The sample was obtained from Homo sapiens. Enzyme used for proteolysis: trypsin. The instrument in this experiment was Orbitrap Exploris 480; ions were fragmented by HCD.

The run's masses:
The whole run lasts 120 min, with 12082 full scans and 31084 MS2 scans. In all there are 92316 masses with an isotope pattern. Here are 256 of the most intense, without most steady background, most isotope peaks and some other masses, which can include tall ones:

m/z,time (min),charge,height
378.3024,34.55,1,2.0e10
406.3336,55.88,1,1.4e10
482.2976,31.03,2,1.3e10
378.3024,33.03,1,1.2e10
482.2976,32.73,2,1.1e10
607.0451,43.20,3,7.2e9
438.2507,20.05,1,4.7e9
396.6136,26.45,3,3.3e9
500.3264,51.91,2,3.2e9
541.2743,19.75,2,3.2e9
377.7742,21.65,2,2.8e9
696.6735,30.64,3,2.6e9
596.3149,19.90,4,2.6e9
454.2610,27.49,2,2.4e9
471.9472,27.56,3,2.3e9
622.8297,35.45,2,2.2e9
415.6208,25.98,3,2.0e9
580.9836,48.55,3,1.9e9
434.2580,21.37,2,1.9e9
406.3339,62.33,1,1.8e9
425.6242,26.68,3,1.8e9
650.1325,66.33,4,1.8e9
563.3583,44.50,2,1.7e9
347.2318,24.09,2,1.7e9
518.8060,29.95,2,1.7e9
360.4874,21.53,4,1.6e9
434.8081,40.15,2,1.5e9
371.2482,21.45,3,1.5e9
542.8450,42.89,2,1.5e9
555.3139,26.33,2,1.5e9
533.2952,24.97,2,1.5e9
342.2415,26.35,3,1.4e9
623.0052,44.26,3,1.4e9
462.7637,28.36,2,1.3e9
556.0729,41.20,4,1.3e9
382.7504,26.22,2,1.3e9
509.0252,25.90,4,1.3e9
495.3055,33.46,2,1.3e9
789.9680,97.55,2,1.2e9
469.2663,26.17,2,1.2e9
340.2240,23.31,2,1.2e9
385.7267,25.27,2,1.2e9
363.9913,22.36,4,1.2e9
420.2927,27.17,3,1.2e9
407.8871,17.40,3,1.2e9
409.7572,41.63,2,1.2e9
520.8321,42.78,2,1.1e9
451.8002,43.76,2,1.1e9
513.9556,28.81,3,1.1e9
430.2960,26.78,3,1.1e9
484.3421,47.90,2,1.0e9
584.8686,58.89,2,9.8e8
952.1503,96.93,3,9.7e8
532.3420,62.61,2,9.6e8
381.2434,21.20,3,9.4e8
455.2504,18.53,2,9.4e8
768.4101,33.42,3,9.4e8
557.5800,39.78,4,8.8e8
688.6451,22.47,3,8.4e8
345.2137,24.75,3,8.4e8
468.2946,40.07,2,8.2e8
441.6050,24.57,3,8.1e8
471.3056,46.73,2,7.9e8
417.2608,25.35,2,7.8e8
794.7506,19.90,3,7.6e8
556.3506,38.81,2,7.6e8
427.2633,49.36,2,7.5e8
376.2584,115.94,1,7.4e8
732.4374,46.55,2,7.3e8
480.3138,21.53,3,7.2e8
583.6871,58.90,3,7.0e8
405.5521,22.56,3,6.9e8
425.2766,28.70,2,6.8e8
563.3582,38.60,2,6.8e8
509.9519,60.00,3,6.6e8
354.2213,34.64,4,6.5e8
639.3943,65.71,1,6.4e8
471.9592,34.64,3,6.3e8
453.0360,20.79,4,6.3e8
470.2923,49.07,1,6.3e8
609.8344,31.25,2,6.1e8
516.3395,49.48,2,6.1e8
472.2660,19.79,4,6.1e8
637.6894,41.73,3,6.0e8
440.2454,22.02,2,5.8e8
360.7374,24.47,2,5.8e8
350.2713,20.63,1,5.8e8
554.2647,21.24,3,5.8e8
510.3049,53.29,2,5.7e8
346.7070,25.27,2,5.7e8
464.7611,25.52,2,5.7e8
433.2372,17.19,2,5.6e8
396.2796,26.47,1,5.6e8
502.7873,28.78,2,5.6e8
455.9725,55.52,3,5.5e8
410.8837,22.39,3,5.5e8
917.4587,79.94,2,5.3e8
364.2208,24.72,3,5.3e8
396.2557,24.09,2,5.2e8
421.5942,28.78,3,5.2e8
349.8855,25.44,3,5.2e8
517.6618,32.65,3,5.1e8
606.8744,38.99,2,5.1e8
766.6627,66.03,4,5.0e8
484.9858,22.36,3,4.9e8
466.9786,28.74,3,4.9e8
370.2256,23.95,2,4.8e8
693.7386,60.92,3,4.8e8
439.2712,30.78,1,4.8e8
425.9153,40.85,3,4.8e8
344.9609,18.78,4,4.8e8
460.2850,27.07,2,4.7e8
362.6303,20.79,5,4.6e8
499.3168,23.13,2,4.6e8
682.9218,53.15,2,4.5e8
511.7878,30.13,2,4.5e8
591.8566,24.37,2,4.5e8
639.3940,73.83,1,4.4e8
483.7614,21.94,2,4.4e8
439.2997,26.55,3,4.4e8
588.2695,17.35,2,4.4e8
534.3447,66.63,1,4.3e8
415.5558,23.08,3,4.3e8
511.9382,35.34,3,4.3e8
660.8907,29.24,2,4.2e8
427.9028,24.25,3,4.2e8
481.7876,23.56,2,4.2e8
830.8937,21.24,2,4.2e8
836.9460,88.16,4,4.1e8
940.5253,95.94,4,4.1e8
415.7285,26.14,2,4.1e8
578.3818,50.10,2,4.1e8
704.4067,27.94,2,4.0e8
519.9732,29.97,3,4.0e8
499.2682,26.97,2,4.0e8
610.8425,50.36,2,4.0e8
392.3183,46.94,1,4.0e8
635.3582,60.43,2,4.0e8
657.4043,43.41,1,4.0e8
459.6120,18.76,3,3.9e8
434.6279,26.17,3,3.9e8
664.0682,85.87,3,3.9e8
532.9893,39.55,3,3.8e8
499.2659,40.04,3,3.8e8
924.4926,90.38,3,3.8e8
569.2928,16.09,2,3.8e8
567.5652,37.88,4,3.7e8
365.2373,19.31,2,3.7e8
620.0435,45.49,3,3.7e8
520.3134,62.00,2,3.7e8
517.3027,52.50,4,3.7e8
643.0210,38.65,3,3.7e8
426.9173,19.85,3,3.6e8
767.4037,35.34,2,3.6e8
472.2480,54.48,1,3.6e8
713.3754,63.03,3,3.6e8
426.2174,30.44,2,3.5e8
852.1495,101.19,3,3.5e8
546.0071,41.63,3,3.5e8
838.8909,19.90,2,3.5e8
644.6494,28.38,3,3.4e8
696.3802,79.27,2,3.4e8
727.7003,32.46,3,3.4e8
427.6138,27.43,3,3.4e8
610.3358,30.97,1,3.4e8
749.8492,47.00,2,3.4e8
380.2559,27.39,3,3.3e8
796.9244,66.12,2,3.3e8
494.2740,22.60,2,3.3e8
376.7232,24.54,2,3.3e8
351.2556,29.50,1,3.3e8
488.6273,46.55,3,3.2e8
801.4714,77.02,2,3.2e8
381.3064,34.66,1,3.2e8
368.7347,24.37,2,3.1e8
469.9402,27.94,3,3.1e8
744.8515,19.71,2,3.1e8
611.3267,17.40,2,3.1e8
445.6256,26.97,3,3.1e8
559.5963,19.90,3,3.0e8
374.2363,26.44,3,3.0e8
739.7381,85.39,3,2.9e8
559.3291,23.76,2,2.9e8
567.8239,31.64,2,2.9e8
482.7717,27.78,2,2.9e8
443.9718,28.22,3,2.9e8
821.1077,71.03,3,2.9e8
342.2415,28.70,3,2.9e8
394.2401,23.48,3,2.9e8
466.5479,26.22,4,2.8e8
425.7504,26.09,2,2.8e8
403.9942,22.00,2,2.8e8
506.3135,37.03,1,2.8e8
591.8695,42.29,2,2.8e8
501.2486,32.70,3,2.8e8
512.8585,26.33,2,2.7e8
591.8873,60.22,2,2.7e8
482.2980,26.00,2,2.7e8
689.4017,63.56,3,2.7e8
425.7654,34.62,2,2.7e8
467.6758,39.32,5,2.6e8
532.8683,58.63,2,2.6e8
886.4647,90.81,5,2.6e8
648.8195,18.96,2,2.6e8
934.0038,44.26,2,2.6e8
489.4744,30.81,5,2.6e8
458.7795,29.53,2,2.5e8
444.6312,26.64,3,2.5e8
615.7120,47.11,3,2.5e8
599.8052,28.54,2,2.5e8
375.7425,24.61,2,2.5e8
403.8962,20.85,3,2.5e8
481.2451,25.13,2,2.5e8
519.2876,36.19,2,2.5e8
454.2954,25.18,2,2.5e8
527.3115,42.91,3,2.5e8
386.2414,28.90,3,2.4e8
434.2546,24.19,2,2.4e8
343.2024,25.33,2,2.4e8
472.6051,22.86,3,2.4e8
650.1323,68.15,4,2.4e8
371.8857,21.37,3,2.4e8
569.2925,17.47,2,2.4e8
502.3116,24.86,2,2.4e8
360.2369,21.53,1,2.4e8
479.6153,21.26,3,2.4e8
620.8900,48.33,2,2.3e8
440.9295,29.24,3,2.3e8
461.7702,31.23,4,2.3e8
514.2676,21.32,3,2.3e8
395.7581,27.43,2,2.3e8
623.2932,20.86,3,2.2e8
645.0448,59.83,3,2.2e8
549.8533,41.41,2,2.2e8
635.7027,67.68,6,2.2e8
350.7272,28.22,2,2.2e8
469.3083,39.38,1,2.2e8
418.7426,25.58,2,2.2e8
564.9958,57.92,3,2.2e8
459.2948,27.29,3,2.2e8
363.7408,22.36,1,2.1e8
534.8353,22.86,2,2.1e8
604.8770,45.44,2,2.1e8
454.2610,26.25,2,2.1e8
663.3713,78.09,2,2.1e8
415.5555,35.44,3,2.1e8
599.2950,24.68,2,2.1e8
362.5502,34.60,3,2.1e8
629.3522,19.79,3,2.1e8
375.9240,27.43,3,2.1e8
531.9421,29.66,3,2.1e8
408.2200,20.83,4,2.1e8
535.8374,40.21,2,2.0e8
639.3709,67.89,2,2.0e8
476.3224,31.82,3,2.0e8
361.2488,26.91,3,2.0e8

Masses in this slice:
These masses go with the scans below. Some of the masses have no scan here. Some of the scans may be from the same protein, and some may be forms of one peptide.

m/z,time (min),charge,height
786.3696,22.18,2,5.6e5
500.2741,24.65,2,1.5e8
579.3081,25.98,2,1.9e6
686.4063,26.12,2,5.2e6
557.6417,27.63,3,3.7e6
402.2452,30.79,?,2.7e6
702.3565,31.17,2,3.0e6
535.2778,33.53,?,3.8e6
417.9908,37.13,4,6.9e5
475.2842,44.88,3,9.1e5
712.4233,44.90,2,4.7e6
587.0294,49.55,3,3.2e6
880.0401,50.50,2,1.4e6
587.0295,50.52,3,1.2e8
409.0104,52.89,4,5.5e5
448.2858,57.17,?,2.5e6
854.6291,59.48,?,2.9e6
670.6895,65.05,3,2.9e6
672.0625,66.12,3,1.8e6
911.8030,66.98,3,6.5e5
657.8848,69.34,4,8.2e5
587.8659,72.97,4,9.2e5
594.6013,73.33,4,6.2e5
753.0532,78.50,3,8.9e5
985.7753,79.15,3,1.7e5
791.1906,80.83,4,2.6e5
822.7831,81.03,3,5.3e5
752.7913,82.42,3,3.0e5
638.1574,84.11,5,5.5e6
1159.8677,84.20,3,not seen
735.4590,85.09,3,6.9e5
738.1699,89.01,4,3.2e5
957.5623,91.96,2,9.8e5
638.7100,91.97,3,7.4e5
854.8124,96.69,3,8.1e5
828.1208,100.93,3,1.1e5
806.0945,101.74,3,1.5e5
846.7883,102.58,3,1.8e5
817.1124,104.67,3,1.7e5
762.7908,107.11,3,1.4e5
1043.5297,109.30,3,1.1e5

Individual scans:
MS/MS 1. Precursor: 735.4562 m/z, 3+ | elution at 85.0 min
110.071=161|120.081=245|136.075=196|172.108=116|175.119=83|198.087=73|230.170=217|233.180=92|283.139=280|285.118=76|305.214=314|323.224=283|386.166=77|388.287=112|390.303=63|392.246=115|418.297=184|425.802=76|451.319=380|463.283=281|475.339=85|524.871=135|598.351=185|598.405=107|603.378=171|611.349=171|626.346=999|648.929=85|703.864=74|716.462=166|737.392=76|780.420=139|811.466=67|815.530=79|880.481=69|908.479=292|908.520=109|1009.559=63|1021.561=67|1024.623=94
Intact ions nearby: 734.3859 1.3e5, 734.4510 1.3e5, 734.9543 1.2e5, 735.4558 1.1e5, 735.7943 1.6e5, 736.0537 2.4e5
Explained peaks:
y1	451.319
y2	611.349
y4	811.466
y5	908.520
y6	1009.559
b1	418.297
b2^2+	425.802
b3^2+	475.339
b4^2+	524.871
b5^2+	598.405
b6^2+	648.929
a1	390.303
F immonium	120.081
cleaved tag	305.214
Rank 1: [TMTpro]-IK[TMTpro]VVFTPSIC[Carbamidomethyl]K[TMTpro]
Chance of being right: 0.99
Other contenders: none found
Source protein: Latent-transforming growth factor beta-binding protein 1 (LTBP1, Q14766)

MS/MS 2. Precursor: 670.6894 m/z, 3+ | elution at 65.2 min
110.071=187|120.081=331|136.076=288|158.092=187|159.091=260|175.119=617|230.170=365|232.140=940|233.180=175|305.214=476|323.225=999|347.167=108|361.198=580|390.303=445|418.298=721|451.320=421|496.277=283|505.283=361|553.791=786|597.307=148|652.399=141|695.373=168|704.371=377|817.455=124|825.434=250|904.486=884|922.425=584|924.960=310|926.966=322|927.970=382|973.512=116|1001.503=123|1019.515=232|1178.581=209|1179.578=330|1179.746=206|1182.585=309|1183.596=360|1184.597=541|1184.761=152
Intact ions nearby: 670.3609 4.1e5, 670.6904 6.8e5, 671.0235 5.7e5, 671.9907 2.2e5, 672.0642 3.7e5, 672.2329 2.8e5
Explained peaks:
y1	175.119
y2	361.198
y5	704.371
y6	817.455
y7	904.486
y8	1019.515
b6^2+	496.277
b7^2+	553.791
b8^2+	597.307
b12^2+	825.434
y1-NH3	158.092
y8-H2O	1001.503
b10-H2O^2+	695.373
W immonium	159.091
cleaved tag	305.214
Rank 1: [TMTpro]-RVSQTDN[Deamidated]SITLEWR
Chance of being right: 0.90
Other contenders: none found
Source protein: Tenascin (TNC, P24821)

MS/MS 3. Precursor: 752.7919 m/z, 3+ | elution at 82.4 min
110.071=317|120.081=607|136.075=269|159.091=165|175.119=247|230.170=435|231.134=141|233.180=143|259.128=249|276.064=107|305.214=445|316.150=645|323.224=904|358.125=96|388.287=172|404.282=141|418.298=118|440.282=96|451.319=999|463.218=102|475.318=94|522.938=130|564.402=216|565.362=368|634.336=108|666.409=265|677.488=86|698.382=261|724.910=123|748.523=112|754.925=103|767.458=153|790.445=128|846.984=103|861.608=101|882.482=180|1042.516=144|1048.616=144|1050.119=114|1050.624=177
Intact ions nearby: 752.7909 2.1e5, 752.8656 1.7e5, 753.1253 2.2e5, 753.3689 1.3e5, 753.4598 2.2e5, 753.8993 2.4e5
Explained peaks:
y1	451.319
y2	564.402
y3	677.488
y4	748.523
y5	861.608
b3	634.336
b7^2+	698.382
b8^2+	754.925
b9^2+	790.445
b10^2+	846.984
cleaved tag	305.214
Rank 1: [TMTpro]-DVDE[Methyl]K[TMTpro]ADIALIK[TMTpro]
Chance of being right: 0.45
Other contenders: [TMTpro]-DVDEK[TMTpro]AD[Methyl]IALIK[TMTpro] (prob. 0.40)
Source protein: Serine protease HTRA1 (HTRA1, Q92743)

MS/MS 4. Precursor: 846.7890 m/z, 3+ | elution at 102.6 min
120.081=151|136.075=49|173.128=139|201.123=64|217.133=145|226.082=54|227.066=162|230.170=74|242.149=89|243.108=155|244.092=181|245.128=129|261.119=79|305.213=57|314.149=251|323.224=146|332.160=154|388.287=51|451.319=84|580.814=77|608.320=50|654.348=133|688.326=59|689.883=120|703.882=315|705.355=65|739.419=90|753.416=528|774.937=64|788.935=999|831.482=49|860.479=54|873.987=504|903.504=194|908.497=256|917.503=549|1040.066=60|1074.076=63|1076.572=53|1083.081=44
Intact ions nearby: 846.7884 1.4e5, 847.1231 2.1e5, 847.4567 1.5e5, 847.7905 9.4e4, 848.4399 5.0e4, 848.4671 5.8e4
Explained peaks:
y2	261.119
y6	705.355
b3	608.320
b8^2+	580.814
b9^2+	654.348
b10^2+	703.882
b11^2+	753.416
b12^2+	788.935
b14^2+	873.987
b15^2+	917.503
b18^2+	1083.081
y2-H2O	243.108
y2-NH3	244.092
y6-NH3	688.326
b5-NH3	860.479
b15-H2O^2+	908.497
SL-CO internal	173.128
SL internal	201.123
PF-CO internal	217.133
LQ internal	242.149
PF internal	245.128
SPF-H2O internal	314.149
SPF internal	332.160
F immonium	120.081
cleaved tag	305.213
Rank 1: [TMTpro]-SSELRPGEFVVAIGSPFSLQN
Chance of being right: 0.99
Other contenders: none found
Source protein: Serine protease HTRA1 (HTRA1, Q92743)

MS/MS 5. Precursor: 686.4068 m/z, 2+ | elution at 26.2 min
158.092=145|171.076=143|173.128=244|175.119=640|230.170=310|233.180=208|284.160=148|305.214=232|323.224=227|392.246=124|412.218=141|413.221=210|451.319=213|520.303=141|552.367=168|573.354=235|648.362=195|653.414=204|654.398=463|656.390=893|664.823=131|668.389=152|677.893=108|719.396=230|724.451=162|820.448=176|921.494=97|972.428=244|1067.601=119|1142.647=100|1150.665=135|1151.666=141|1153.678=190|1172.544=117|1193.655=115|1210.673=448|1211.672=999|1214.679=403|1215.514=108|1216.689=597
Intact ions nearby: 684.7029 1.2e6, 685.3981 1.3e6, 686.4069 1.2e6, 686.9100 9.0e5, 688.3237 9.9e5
Explained peaks:
y1	451.319
y2	552.367
y3	653.414
y4	724.451
b1	392.246
b2	520.303
b3	648.362
b4	719.396
b5	820.448
b6	921.494
parent-NH3^2+	677.893
cleaved tag	305.214
Rank 1: [TMTpro]-SQQATTK[TMTpro]
Chance of being right: 0.99
Other contenders: none found
Source protein: Tenascin (TNC, P24821)

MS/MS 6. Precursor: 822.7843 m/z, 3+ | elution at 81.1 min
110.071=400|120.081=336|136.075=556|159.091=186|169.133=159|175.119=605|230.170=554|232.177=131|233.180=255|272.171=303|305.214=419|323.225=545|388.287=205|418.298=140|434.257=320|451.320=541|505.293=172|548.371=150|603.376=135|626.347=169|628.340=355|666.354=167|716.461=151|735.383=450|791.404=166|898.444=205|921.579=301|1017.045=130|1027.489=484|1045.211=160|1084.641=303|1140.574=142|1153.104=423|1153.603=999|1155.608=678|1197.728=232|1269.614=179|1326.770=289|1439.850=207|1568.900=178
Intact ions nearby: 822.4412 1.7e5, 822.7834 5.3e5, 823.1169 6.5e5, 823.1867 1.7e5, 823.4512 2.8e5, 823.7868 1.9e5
Explained peaks:
y1	175.119
y6	921.579
y7	1084.641
y8	1197.728
y9	1326.770
y10	1439.850
y11	1568.900
y15^2+	1017.045
b1	434.257
b2	505.293
b4	735.383
b5	898.444
b6	1027.489
b7	1140.574
b8	1269.614
Y immonium	136.075
cleaved tag	305.214
Rank 1: [TMTpro]-EATEYEIELYGISK[TMTpro]GR
Chance of being right: 0.99
Other contenders: none found
Source protein: Tenascin (TNC, P24821)

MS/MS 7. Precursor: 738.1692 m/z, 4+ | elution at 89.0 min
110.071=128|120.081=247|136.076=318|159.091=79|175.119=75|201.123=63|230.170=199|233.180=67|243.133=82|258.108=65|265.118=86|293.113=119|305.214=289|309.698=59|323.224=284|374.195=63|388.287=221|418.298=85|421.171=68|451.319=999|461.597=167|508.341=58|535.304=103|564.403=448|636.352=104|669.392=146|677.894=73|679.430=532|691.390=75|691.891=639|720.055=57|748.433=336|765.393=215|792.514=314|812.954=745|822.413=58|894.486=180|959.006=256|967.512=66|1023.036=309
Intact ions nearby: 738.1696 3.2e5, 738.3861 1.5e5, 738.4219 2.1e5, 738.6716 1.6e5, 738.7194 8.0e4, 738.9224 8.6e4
Explained peaks:
y1	451.319
y2	564.403
y3	679.430
y4	792.514
b2	535.304
b3	636.352
b4	765.393
b5	822.413
b7^2+	691.891
b8^2+	748.433
b9^2+	812.954
b10^2+	894.486
b11^2+	959.006
b12^2+	1023.036
LE internal	243.133
EQ internal	258.108
EY-CO internal	265.118
EY internal	293.113
YEQ internal	421.171
Y immonium	136.076
cleaved tag	305.214
Rank 1: [TMTpro]-TETEGQK[TMTpro]LEYEQLLDIK[TMTpro]
Chance of being right: 0.99
Other contenders: none found
Source protein: Keratin, type I cytoskeletal 27 (KRT27, Q7Z3Y8) (or a close relative), a common contaminant

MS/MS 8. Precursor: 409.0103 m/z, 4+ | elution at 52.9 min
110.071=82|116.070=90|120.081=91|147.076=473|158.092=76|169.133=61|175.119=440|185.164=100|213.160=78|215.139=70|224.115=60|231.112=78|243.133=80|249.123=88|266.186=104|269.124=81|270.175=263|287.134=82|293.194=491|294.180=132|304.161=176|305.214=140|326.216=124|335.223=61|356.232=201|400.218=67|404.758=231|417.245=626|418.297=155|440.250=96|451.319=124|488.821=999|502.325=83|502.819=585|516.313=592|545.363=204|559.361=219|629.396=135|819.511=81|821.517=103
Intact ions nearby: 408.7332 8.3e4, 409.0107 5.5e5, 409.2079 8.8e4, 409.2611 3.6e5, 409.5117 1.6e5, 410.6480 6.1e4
Explained peaks:
y1	175.119
y2	304.161
y3	417.245
y4	516.313
y5	629.396
b1	418.297
b3^2+	356.232
b4^2+	404.758
b4^3+	270.175
b6^2+	502.819
b7^2+	559.361
y1-NH3	158.092
y2-NH3	287.134
y3-NH3	400.218
VI-CO internal	185.164
VI internal	213.160
LQ[Deamidated]-CO internal	215.139
LQ[Deamidated] internal	243.133
PPV internal	294.180
H immonium	110.071
cleaved tag	305.214
Rank 1: [TMTpro]-LHRPPVIVLQ[Deamidated]R
Chance of being right: 0.99
Other contenders: none found
Source protein: Serine protease HTRA1 (HTRA1, Q92743)

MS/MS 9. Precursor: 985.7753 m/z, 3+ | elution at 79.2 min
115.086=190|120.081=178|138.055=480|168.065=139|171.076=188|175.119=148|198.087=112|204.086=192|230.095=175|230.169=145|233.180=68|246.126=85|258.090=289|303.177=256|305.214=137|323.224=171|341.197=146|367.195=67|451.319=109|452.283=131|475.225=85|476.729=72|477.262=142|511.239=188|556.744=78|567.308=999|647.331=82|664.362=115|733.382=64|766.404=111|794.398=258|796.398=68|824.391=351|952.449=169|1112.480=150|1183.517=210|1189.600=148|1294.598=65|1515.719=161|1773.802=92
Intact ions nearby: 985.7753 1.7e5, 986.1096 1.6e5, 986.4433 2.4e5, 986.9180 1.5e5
Explained peaks:
y14	1515.719
b1	452.283
b2	567.308
b3	664.362
b4	824.391
b5	952.449
b6	1112.480
b7	1183.517
a4	796.398
F immonium	120.081
cleaved tag	305.214
Rank 1: [TMTpro]-FDPC[Carbamidomethyl]QC[Carbamidomethyl]APC[Carbamidomethyl]PNNGRPTLSGTEC[Carbamidomethyl]L
Chance of being right: 0.90
Other contenders: none found
Source protein: Complement component C6 (C6, P13671)

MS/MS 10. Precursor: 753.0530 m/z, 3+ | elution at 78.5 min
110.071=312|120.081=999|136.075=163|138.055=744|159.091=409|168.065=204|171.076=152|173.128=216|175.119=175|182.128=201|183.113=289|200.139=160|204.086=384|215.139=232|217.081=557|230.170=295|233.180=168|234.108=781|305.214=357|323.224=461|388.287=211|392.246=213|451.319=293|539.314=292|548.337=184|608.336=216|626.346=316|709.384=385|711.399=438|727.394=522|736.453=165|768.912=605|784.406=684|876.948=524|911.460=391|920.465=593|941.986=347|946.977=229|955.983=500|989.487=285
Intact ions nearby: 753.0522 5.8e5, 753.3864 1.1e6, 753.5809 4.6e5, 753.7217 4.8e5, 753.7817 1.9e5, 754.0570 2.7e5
Explained peaks:
y2	234.108
b1	392.246
b2	539.314
b3	626.346
b4	727.394
b6	989.487
b7^2+	711.399
b8^2+	768.912
b10^2+	876.948
b11^2+	920.465
b12^2+	955.983
y2-NH3	217.081
b3-H2O	608.336
b4-H2O	709.384
b11-H2O^2+	911.460
b12-H2O^2+	946.977
IT internal	215.139
DK[TMTpro] internal	548.337
F immonium	120.081
cleaved tag	305.214
Rank 1: [TMTpro]-SFSTFDK[TMTpro]DTDSAITN
Chance of being right: 0.99
Other contenders: none found
Source protein: Tenascin (TNC, P24821)

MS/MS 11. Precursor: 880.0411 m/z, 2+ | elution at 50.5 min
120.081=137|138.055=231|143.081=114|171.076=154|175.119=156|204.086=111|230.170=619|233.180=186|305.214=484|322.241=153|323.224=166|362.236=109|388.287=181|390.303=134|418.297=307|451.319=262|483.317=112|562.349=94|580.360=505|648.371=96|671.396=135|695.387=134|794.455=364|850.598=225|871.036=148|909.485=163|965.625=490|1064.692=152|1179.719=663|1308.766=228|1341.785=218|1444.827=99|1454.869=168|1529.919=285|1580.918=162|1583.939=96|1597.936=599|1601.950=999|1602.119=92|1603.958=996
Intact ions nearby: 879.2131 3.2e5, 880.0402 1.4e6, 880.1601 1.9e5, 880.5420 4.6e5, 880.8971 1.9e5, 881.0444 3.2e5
Explained peaks:
y1	451.319
y2	580.360
y3	695.387
y4	794.455
y5	909.485
y6	1341.785
y6^2+	671.396
b1	418.297
b2	850.598
b3	965.625
b4	1064.692
b5	1179.719
b6	1308.766
y2-H2O	562.349
a1	390.303
parent-H2O^2+	871.036
cleaved tag	305.214
Rank 1: [TMTpro]-IK[TMTpro]DVDEK[TMTpro]
Chance of being right: 0.99
Other contenders: none found
Source protein: Serine protease HTRA1 (HTRA1, Q92743)

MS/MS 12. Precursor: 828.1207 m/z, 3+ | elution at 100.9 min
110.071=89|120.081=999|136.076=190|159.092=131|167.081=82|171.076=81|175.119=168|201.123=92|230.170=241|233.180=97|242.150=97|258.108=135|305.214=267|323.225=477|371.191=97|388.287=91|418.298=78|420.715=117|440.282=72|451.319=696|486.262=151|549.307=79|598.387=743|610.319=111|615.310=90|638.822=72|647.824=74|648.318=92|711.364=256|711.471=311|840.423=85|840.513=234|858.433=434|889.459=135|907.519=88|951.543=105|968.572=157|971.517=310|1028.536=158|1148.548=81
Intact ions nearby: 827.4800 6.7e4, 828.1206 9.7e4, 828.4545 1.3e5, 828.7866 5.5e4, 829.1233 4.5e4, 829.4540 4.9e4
Explained peaks:
y1	451.319
y2	598.387
y3	711.471
y4	840.513
y5	968.572
b3	610.319
b4	711.364
b5	858.433
b6	971.517
b7	1028.536
y5-NH3	951.543
b5-H2O	840.423
b6-CH4SO	907.519
IQ internal	242.150
QE internal	258.108
IQE internal	371.191
F immonium	120.081
cleaved tag	305.214
Rank 1: [TMTpro]-M[Oxidation]SATFIGNSTAIQELFK[TMTpro]
Chance of being right: 0.40
Other contenders: [TMTpro]-MSSTFIGNSTAIQELFK[TMTpro] (prob. 0.30); [TMTpro]-M[Oxidation]ASTFIGNSTAIQELFK[TMTpro] (prob. 0.15)

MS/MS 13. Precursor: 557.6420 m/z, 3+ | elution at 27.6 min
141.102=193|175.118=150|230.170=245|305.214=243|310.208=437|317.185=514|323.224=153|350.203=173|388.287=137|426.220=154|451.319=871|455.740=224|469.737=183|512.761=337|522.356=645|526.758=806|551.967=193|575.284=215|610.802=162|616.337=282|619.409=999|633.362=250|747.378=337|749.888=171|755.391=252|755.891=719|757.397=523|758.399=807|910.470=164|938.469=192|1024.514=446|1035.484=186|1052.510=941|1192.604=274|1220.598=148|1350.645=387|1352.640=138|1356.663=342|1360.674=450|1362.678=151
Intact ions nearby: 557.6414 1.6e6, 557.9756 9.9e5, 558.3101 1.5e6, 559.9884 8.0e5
Explained peaks:
y1	451.319
y2	522.356
y3	619.409
y3^2+	310.208
b3	633.362
b3^2+	317.185
b5^2+	426.220
b6	938.469
b6^2+	469.737
b7	1052.510
b7^2+	526.758
b8^2+	575.284
b9	1220.598
b9^2+	610.802
b3-NH3	616.337
b4-NH3	747.378
b7-NH3	1035.484
a6	910.470
a7	1024.514
a9	1192.604
parent-NH3^3+	551.967
cleaved tag	305.214
Rank 1: [TMTpro]-RGDMSSNPAK[TMTpro]
Chance of being right: 0.99
Other contenders: none found
Source protein: Tenascin (TNC, P24821)

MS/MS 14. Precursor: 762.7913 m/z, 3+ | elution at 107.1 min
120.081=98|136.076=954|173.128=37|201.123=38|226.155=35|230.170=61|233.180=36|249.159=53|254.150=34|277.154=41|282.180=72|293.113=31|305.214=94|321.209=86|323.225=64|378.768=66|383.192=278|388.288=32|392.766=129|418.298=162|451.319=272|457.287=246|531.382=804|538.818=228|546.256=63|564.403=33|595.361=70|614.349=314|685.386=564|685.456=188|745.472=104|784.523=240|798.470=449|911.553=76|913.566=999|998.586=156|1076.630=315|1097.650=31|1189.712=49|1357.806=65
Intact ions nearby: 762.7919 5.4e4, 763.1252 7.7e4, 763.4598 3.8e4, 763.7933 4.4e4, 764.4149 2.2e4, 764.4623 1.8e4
Explained peaks:
y1	451.319
y2	614.349
y3	685.386
y4	798.470
y5	911.553
y6	998.586
y7	1097.650
b1	418.298
b2	531.382
b4	685.456
b5	784.523
b6	913.566
b7	1076.630
b8	1189.712
b10-H2O	1357.806
SI-CO internal	173.128
SI internal	201.123
YL-CO internal	249.159
PGV internal	254.150
YL internal	277.154
EY internal	293.113
PGVE internal	383.192
PGVEY internal	546.256
Y immonium	136.076
cleaved tag	305.214
Rank 1: [TMTpro]-LIPGVEYLVSIIAM[Dioxidation]K[TMTpro]
Chance of being right: 0.90
Other contenders: none found
Source protein: Tenascin (TNC, P24821)

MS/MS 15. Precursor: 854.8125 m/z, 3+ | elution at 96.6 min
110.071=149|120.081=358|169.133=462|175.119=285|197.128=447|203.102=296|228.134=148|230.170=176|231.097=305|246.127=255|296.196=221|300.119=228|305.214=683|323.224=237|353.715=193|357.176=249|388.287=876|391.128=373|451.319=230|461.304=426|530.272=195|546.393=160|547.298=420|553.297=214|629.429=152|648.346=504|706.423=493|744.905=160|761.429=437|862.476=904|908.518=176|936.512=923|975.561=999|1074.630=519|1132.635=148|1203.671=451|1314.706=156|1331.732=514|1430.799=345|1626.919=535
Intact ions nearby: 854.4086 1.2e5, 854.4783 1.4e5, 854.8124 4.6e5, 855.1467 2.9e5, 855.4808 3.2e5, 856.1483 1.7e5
Explained peaks:
y1	175.119
y4	547.298
y5	648.346
y6	761.429
y7	862.476
y8	975.561
y9	1074.630
y10	1203.671
y11	1331.732
y12	1430.799
y14	1626.919
b2	231.097
b3	391.128
b5	936.512
b7	1132.635
b10^2+	744.905
y4-NH3	530.272
y11-NH3	1314.706
a2	203.102
a5	908.518
PV-CO internal	169.133
PV internal	197.128
VQ internal	228.134
PVV internal	296.196
VQE internal	357.176
IK[TMTpro] internal	546.393
PVVQE internal	553.297
K[TMTpro]PV internal	629.429
C[Carbamidomethyl]IK[TMTpro] internal	706.423
F immonium	120.081
cleaved tag	305.214
Rank 1: TEC[Carbamidomethyl]IK[TMTpro]PVVQEVLTITPFQR
Chance of being right: 0.99
Other contenders: none found
Source protein: Complement component C6 (C6, P13671)

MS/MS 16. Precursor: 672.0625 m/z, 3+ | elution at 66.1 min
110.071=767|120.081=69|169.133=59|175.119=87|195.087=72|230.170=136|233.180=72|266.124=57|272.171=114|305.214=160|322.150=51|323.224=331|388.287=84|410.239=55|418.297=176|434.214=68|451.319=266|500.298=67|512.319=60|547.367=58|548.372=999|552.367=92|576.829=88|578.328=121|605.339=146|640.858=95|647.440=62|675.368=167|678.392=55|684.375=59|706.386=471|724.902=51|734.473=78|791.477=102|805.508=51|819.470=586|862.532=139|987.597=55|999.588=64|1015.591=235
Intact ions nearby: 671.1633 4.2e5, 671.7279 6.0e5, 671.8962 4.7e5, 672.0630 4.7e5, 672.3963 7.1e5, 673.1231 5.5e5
Explained peaks:
y1	451.319
y2	548.372
y3	647.440
y4	734.473
y5	805.508
y6	862.532
y7	999.588
y7^2+	500.298
b1	418.297
b2	578.328
b3	706.386
b4	819.470
b6	1015.591
b7^2+	576.829
b8^2+	605.339
b9^2+	640.858
b10^2+	684.375
b10-H2O^2+	675.368
b11-H2O^2+	724.902
a3	678.392
a4	791.477
a6	987.597
HG internal	195.087
HGA internal	266.124
H immonium	110.071
cleaved tag	305.214
Rank 1: [TMTpro]-LC[Carbamidomethyl]QIPVHGASVPK[TMTpro]
Chance of being right: 0.99
Other contenders: none found
Source protein: Latent-transforming growth factor beta-binding protein 1 (LTBP1, Q14766)

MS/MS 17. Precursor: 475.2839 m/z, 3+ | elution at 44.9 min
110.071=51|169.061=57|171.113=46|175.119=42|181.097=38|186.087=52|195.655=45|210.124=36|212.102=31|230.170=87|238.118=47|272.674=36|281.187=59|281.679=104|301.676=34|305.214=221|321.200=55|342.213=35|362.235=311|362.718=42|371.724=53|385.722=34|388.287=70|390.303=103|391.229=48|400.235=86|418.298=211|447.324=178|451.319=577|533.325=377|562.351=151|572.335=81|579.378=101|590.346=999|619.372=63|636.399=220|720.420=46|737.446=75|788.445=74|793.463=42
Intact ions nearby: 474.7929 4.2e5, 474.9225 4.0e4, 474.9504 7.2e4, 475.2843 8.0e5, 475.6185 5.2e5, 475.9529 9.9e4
Explained peaks:
y1	451.319
y2	579.378
y3	636.399
y4	737.446
b1	418.298
b2	533.325
b3	590.346
b5	788.445
y2-NH3^2+	281.679
y3-NH3	619.372
y4-NH3	720.420
b3-H2O	572.335
a1	390.303
a3	562.351
GQ internal	186.087
cleaved tag	305.214
Rank 1: [TMTpro]-IDGPTGQK[TMTpro]
Chance of being right: 0.99
Other contenders: none found
Source protein: Latent-transforming growth factor beta-binding protein 1 (LTBP1, Q14766)

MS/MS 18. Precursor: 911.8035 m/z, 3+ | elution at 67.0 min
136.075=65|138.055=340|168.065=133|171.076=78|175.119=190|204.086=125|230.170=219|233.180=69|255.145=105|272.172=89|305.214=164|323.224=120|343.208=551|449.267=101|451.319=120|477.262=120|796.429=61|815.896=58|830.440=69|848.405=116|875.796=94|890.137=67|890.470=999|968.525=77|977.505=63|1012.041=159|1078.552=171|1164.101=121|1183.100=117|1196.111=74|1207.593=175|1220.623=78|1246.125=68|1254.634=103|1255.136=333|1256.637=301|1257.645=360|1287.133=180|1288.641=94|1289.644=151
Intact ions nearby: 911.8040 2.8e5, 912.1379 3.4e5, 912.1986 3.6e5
Explained peaks: -
Rank 1: unassigned

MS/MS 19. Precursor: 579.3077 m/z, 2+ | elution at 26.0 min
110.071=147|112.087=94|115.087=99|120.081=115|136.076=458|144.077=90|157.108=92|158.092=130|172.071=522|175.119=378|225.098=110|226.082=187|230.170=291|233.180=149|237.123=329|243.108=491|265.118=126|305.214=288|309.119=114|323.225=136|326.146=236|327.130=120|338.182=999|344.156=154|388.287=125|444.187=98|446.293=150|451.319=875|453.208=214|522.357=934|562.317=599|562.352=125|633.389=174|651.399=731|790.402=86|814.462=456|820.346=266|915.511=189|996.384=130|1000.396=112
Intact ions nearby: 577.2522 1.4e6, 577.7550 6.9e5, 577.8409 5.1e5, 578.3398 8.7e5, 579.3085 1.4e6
Explained peaks:
y1	451.319
y2	522.357
y3	651.399
y4	814.462
y5	915.511
b2	172.071
b3	243.108
b4	344.156
y3-H2O	633.389
b3-H2O	225.098
b3-NH3	226.082
b4-H2O	326.146
b4-NH3	327.130
a2	144.077
TY-CO internal	237.123
TY internal	265.118
Y immonium	136.076
cleaved tag	305.214
Rank 1: NGATYEAK[TMTpro]
Chance of being right: 0.99
Other contenders: none found
Source protein: Serine protease HTRA1 (HTRA1, Q92743)

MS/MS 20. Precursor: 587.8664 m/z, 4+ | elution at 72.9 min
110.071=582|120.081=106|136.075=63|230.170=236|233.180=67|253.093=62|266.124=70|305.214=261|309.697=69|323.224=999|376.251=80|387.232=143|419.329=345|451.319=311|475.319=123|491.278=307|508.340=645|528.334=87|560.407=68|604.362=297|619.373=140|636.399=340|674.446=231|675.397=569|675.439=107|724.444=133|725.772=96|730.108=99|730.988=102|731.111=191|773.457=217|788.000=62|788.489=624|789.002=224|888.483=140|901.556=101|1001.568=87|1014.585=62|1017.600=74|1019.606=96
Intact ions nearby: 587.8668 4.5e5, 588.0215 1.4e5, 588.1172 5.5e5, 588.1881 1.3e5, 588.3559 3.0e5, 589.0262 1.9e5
Explained peaks: -
Rank 1: no peptide assigned

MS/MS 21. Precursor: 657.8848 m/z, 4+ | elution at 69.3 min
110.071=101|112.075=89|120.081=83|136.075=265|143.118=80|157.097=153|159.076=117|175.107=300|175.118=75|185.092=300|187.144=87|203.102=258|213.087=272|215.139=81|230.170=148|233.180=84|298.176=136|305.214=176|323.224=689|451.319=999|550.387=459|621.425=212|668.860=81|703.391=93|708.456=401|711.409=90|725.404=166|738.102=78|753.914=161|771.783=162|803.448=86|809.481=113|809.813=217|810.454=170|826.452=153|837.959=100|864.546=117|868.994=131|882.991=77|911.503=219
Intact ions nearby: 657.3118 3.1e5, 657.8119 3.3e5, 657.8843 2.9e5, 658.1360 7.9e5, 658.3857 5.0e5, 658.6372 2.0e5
Explained peaks:
y1	451.319
y2	550.387
y3	621.425
y4	708.456
y6	864.546
b13^2+	826.452
b14^2+	882.991
b15^2+	911.503
Y immonium	136.075
cleaved tag	305.214
Rank 1: [TMTpro]-TTLTGLRPGTEYGIGVSAVK[TMTpro]
Chance of being right: 0.90
Other contenders: none found
Source protein: Tenascin (TNC, P24821)

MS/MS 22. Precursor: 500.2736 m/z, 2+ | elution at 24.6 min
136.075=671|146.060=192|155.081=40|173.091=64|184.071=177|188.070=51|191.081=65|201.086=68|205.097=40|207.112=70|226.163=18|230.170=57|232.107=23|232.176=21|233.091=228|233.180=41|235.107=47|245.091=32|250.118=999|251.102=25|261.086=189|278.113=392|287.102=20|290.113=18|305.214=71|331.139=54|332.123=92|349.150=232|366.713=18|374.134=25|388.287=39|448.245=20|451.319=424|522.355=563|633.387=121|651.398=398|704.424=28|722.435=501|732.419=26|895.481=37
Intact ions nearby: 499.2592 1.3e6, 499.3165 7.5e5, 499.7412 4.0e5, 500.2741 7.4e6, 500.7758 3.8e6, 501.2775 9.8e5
Explained peaks:
y1	451.319
y3	651.398
y4	722.435
b3	278.113
b4	349.150
y3-H2O	633.387
y4-H2O	704.424
b4-H2O	331.139
a3	250.118
AE-CO internal	173.091
AE internal	201.086
YA-CO internal	207.112
YA internal	235.107
Y immonium	136.075
cleaved tag	305.214
Rank 1: GGYAAEK[TMTpro]
Chance of being right: 0.55
Other contenders: GGYAEAK[TMTpro] (prob. 0.25)
Source protein: Dynein axonemal assembly factor 1 (DNAAF1, Q8NEP3), if the peptide is right

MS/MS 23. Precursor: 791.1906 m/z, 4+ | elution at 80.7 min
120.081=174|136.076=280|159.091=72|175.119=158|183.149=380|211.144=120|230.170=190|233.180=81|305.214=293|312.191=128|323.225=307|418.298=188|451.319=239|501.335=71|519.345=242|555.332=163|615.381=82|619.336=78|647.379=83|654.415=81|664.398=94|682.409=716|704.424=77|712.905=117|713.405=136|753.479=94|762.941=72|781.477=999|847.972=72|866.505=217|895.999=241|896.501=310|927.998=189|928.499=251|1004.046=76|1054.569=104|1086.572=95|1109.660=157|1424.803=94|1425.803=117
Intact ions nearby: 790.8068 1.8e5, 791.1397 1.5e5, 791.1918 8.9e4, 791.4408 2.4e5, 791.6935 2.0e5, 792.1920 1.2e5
Explained peaks: -
Rank 1: not identified

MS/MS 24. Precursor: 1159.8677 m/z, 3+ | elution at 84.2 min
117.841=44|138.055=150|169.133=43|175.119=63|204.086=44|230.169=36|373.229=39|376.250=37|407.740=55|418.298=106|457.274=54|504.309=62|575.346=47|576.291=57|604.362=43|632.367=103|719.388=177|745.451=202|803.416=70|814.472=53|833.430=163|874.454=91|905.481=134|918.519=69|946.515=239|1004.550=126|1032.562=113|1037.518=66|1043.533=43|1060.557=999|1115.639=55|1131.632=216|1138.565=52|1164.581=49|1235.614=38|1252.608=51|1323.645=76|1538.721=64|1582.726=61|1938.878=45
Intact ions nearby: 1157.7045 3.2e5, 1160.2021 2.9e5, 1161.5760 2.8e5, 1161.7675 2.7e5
Explained peaks:
y1	175.119
y4	576.291
y6	803.416
y7	874.454
y8	1037.518
y9	1138.565
y10	1252.608
y11	1323.645
y14	1582.726
y17	1938.878
b1	376.250
b2	504.309
b3	575.346
b4	632.367
b5	745.451
b6	905.481
b7	1004.550
b8	1164.581
b9	1235.614
b12	1538.721
Rank 1: [TMTpro]-AQAGLC[Carbamidomethyl]VC[Carbamidomethyl]ASSEPVC[Carbamidomethyl]GSDANTYANLC[Carbamidomethyl]QLR with an M+1 precursor
Chance of being right: 0.99
Other contenders: none found
Source protein: Serine protease HTRA1 (HTRA1, Q92743)

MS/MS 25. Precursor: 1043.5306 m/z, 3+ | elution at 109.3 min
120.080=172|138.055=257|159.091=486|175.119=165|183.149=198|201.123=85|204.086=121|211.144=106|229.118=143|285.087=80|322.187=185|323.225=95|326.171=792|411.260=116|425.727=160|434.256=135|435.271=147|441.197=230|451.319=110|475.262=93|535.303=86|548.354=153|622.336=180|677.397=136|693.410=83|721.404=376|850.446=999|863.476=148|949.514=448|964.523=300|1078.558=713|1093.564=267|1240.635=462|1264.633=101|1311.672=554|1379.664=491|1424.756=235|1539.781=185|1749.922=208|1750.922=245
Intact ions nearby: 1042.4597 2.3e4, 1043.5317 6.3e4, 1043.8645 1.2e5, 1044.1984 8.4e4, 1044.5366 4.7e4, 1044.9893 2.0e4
Explained peaks:
y1	175.119
y2	322.187
y3	435.271
y4	548.354
y5	677.397
y6	863.476
y7	964.523
y8	1093.564
y9	1240.635
y10	1311.672
y11	1424.756
y12	1539.781
y14	1749.922
b1	434.256
b2	535.303
b3	622.336
b4	721.404
b5	850.446
b6	949.514
b7	1078.558
b8	1264.633
b9	1379.664
a4	693.410
PL-CO internal	183.149
VE-CO internal	201.123
PL internal	211.144
VE internal	229.118
DPL internal	326.171
DPLD internal	441.197
F immonium	120.080
W immonium	159.091
y14 iso1	1750.922
Rank 1: [TMTpro]-ETSVEVEWDPLDIAFETWEIIFR
Chance of being right: 0.99
Other contenders: none found
Source protein: Tenascin (TNC, P24821)

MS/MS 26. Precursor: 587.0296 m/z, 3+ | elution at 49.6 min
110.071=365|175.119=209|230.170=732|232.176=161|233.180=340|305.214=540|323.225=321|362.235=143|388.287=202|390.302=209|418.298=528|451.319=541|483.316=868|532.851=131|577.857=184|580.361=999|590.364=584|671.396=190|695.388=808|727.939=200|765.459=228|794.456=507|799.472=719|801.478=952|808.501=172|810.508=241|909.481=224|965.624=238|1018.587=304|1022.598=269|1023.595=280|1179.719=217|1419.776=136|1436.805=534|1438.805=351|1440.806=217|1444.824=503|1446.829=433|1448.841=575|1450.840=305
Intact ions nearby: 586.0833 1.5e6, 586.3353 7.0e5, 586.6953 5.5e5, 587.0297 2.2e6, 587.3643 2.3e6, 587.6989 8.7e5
The same neutral mass as scan 11, at another charge. Shared peaks include that scan's b3, b5, y1, y2, y3, y4, y5 and y6^2+.
Explained peaks:
y1	451.319
y2	580.361
y3	695.388
y4	794.456
y5	909.481
y6^2+	671.396
b1	418.298
b3	965.624
b3^2+	483.316
b4^2+	532.851
b5	1179.719
b5^2+	590.364
a1	390.302
cleaved tag	305.214
Rank 1: [TMTpro]-IK[TMTpro]DVDEK[TMTpro]
Chance of being right: 0.99
Other contenders: none found
Source protein: Serine protease HTRA1 (HTRA1, Q92743)

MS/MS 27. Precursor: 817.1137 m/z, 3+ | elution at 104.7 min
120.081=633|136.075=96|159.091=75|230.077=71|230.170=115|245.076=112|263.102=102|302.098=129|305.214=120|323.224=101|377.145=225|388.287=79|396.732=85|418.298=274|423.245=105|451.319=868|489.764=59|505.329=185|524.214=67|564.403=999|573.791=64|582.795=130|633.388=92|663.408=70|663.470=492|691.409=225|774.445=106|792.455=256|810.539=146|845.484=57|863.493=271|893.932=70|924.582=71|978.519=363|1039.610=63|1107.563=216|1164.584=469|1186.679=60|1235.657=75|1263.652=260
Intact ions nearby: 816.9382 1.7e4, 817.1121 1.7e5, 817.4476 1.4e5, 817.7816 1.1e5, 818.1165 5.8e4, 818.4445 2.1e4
Explained peaks:
y1	451.319
y2	564.403
y3	663.470
y4	810.539
y5	924.582
y6	1039.610
y7	1186.679
b1	418.298
b2	505.329
b3	691.409
b4	792.455
b5	863.493
b6	978.519
b7	1107.563
b8	1164.584
b9	1263.652
b4-H2O	774.445
b5-H2O	845.484
a3	663.408
a9	1235.657
DN internal	230.077
DE internal	245.076
FD internal	263.102
DEG internal	302.098
FDN internal	377.145
FDNF internal	524.214
F immonium	120.081
W immonium	159.091
cleaved tag	305.214
Rank 1: [TMTpro]-LSWTADEGVFDNFVLK[TMTpro]
Chance of being right: 0.99
Other contenders: none found
Source protein: Tenascin (TNC, P24821)

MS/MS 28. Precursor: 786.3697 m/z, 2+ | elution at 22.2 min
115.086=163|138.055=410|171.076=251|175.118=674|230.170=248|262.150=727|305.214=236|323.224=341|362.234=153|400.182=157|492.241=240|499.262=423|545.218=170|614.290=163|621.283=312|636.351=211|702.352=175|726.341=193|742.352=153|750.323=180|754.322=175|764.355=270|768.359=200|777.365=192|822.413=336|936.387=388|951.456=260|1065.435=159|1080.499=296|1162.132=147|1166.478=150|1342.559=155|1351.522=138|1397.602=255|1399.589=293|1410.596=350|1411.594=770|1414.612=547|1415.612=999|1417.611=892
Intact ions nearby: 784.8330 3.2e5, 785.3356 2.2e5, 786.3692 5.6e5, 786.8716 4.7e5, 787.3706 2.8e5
Explained peaks:
y1	175.118
y2	262.150
y4	492.241
y5	621.283
y6	750.323
y8	936.387
y9	1065.435
y10	1166.478
b3	636.351
b5	822.413
b6	951.456
b7	1080.499
parent-H2O^2+	777.365
cleaved tag	305.214
Rank 1: [TMTpro]-TTEGEEETESR
Chance of being right: 0.99
Other contenders: none found
Source protein: Nesprin-2 (SYNE2, Q8WXH0)

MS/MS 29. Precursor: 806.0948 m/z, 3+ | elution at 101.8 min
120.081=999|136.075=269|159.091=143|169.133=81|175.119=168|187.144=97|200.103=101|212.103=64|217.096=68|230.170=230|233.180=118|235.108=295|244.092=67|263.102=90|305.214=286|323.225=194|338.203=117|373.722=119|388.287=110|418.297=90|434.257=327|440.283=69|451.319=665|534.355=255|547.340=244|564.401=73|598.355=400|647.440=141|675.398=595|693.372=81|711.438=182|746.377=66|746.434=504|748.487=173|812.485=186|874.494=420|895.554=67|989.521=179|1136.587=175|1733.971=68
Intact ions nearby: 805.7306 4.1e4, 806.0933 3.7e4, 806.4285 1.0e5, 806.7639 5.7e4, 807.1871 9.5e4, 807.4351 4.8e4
Explained peaks:
y1	451.319
y2	598.355
y3	711.438
y4	812.485
b1	434.257
b2	547.340
b3	675.398
b4	746.434
b5	874.494
b6	989.521
b7	1136.587
y2-CH4SO	534.355
y3-CH4SO	647.440
y4-CH4SO	748.487
y5-CH4SO	895.554
QA internal	200.103
FS-H2O internal	217.096
FS internal	235.108
QN[Deamidated] internal	244.092
N[Deamidated]F internal	263.102
F immonium	120.081
cleaved tag	305.214
Rank 1: [TMTpro]-EIQAQN[Deamidated]FFSSFTLM[Oxidation]K[TMTpro]
Chance of being right: 0.99
Other contenders: none found
Source protein: N-acetyl-D-glucosamine kinase (NAGK, Q9UJ70)

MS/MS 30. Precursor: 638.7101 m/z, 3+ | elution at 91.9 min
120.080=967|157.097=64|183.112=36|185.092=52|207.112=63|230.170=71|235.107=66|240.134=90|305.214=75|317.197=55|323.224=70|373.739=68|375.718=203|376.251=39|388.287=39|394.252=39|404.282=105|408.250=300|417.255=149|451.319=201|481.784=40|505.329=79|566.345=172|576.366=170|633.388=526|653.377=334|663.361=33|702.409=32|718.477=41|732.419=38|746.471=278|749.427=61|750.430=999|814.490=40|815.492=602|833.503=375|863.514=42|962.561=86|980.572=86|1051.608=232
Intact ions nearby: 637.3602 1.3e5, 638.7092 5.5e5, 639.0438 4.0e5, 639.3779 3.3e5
Explained peaks:
y1	451.319
y2	566.345
y3	653.377
y4	750.430
y4^2+	375.718
y5	863.514
b1	404.282
b2	505.329
b3	576.366
b4	633.388
b5	746.471
b6	833.503
b7	980.572
b8	1051.608
y4-H2O	732.419
b6-H2O	815.492
b7-H2O	962.561
a5	718.477
PS-CO internal	157.097
PS internal	185.092
SF-CO internal	207.112
SF internal	235.107
F immonium	120.080
cleaved tag	305.214
Rank 1: [TMTpro]-VTAGISFAIPSDK[TMTpro]
Chance of being right: 0.99
Other contenders: none found
Source protein: Serine protease HTRA1 (HTRA1, Q92743)

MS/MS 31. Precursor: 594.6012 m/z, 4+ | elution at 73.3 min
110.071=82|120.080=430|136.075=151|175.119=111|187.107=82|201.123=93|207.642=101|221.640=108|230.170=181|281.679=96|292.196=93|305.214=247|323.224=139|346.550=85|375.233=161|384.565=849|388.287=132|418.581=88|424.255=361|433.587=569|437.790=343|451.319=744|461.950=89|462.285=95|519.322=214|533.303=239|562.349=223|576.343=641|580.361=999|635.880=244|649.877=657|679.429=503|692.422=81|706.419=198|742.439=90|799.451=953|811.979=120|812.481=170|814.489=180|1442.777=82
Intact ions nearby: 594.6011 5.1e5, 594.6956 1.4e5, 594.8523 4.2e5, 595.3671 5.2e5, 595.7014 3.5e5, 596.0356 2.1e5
Explained peaks:
y1	451.319
y2	580.361
y3	679.429
b1^2+	221.640
b2^2+	437.790
b2^3+	292.196
b3^2+	519.322
b3^3+	346.550
b4^2+	576.343
b4^3+	384.565
b5^2+	649.877
b5^3+	433.587
b6^2+	706.419
b8^2+	799.451
b8^3+	533.303
y2-H2O	562.349
y2-H2O^2+	281.679
H immonium	110.071
F immonium	120.080
Y immonium	136.075
cleaved tag	305.214
Rank 1: [TMTpro]-HK[TMTpro]YNFIADVVEK[TMTpro]
Chance of being right: 0.99
Other contenders: none found
Source protein: Serine protease HTRA1 (HTRA1, Q92743)

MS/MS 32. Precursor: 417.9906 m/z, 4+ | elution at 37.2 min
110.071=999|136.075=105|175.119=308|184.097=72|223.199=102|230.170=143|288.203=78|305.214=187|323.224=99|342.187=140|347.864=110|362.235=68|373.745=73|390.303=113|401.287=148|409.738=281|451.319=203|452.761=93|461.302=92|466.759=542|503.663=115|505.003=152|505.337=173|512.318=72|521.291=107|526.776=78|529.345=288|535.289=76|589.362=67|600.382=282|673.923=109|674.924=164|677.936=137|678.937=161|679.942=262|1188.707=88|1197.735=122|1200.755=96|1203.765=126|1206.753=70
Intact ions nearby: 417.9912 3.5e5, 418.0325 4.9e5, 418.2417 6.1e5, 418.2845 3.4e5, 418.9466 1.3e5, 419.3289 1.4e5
Explained peaks:
y1	175.119
y2	288.203
y3	401.287
y4	529.345
y5	600.382
b4^2+	409.738
b5^2+	466.759
b6^2+	535.289
y4-NH3	512.318
b6-NH3^2+	526.776
H immonium	110.071
cleaved tag	305.214
Rank 1: [TMTpro]-RLEN[Deamidated]NHAQLLR
Chance of being right: 0.85
Other contenders: [TMTpro]-RLENN[Deamidated]HAQLLR (prob. 0.10)
Source protein: Caveolae-associated protein 2 (CAVIN2, O95810)

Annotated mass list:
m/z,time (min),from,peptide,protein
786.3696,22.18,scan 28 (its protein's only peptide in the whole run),[TMTpro]-TTEGEEETESR,SYNE2 (rests on one peptide)
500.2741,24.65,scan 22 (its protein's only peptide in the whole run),GGYAAEK[TMTpro] (uncertain),"DNAAF1, if the peptide is right (rests on one peptide)"
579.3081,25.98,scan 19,NGATYEAK[TMTpro],HTRA1
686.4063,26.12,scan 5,[TMTpro]-SQQATTK[TMTpro],TNC
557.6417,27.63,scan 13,[TMTpro]-RGDMSSNPAK[TMTpro],TNC
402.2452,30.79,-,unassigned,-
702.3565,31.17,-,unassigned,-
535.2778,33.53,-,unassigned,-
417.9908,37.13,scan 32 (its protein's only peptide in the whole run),[TMTpro]-RLEN[Deamidated]NHAQLLR (site uncertain),CAVIN2 (rests on one peptide)
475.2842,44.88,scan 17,[TMTpro]-IDGPTGQK[TMTpro],LTBP1
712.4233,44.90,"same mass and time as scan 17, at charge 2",[TMTpro]-IDGPTGQK[TMTpro],LTBP1
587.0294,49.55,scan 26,[TMTpro]-IK[TMTpro]DVDEK[TMTpro],HTRA1
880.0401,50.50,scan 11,[TMTpro]-IK[TMTpro]DVDEK[TMTpro],HTRA1
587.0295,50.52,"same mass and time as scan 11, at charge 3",[TMTpro]-IK[TMTpro]DVDEK[TMTpro],HTRA1
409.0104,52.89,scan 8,[TMTpro]-LHRPPVIVLQ[Deamidated]R,HTRA1
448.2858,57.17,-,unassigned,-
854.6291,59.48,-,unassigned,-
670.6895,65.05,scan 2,[TMTpro]-RVSQTDN[Deamidated]SITLEWR,TNC
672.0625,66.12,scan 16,[TMTpro]-LC[Carbamidomethyl]QIPVHGASVPK[TMTpro],LTBP1
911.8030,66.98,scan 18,unassigned,-
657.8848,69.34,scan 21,[TMTpro]-TTLTGLRPGTEYGIGVSAVK[TMTpro],TNC
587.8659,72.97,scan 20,unassigned,-
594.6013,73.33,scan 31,[TMTpro]-HK[TMTpro]YNFIADVVEK[TMTpro],HTRA1
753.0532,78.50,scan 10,[TMTpro]-SFSTFDK[TMTpro]DTDSAITN,TNC
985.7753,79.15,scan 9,[TMTpro]-FDPC[Carbamidomethyl]QC[Carbamidomethyl]APC[Carbamidomethyl]PNNGRPTLSGTEC[Carbamidomethyl]L,C6
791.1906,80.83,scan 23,unassigned,-
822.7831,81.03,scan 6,[TMTpro]-EATEYEIELYGISK[TMTpro]GR,TNC
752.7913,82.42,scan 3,[TMTpro]-DVDE[Methyl]K[TMTpro]ADIALIK[TMTpro] (site uncertain),HTRA1
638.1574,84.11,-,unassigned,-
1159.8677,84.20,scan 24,[TMTpro]-AQAGLC[Carbamidomethyl]VC[Carbamidomethyl]ASSEPVC[Carbamidomethyl]GSDANTYANLC[Carbamidomethyl]QLR with an M+1 precursor,HTRA1
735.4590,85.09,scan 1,[TMTpro]-IK[TMTpro]VVFTPSIC[Carbamidomethyl]K[TMTpro],LTBP1
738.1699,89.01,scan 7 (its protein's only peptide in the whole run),[TMTpro]-TETEGQK[TMTpro]LEYEQLLDIK[TMTpro],"KRT27 (or a close relative), a contaminant (rests on one peptide)"
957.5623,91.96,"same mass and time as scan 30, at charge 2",[TMTpro]-VTAGISFAIPSDK[TMTpro],HTRA1
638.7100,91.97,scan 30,[TMTpro]-VTAGISFAIPSDK[TMTpro],HTRA1
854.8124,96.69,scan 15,TEC[Carbamidomethyl]IK[TMTpro]PVVQEVLTITPFQR,C6
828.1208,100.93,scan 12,[TMTpro]-M[Oxidation]SATFIGNSTAIQELFK[TMTpro] (only a guess),-
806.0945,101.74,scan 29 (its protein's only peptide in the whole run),[TMTpro]-EIQAQN[Deamidated]FFSSFTLM[Oxidation]K[TMTpro],NAGK (rests on one peptide)
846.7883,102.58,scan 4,[TMTpro]-SSELRPGEFVVAIGSPFSLQN,HTRA1
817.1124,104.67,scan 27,[TMTpro]-LSWTADEGVFDNFVLK[TMTpro],TNC
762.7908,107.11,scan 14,[TMTpro]-LIPGVEYLVSIIAM[Dioxidation]K[TMTpro],TNC
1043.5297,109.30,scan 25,[TMTpro]-ETSVEVEWDPLDIAFETWEIIFR,TNC

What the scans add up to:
- Scans 1, 16 and 17: 3 peptides of Latent-transforming growth factor beta-binding protein 1 (LTBP1, Q14766). These scans cover residues 352-362, 429-441 and 503-510 of its 1721 residues.
- Scans 2, 5, 6, 10, 13, 14, 21, 25 and 27: 9 peptides of Tenascin (TNC, P24821). These scans cover residues 725-747, 877-886, 901-914, 943-969, 1638-1653, 1682-1697, 1769-1783 and 2121-2135 of its 2201 residues.
- Scans 3, 4, 8, 11, 19, 24, 26, 30 and 31: 8 peptides of Serine protease HTRA1 (HTRA1, Q92743). These scans cover residues 105-133, 142-152, 167-178, 234-255, 270-290 and 347-359 of its 480 residues.
- Scans 9 and 15: 2 peptides of Complement component C6 (C6, P13671). These scans cover residues 518-540 and 702-720 of its 934 residues.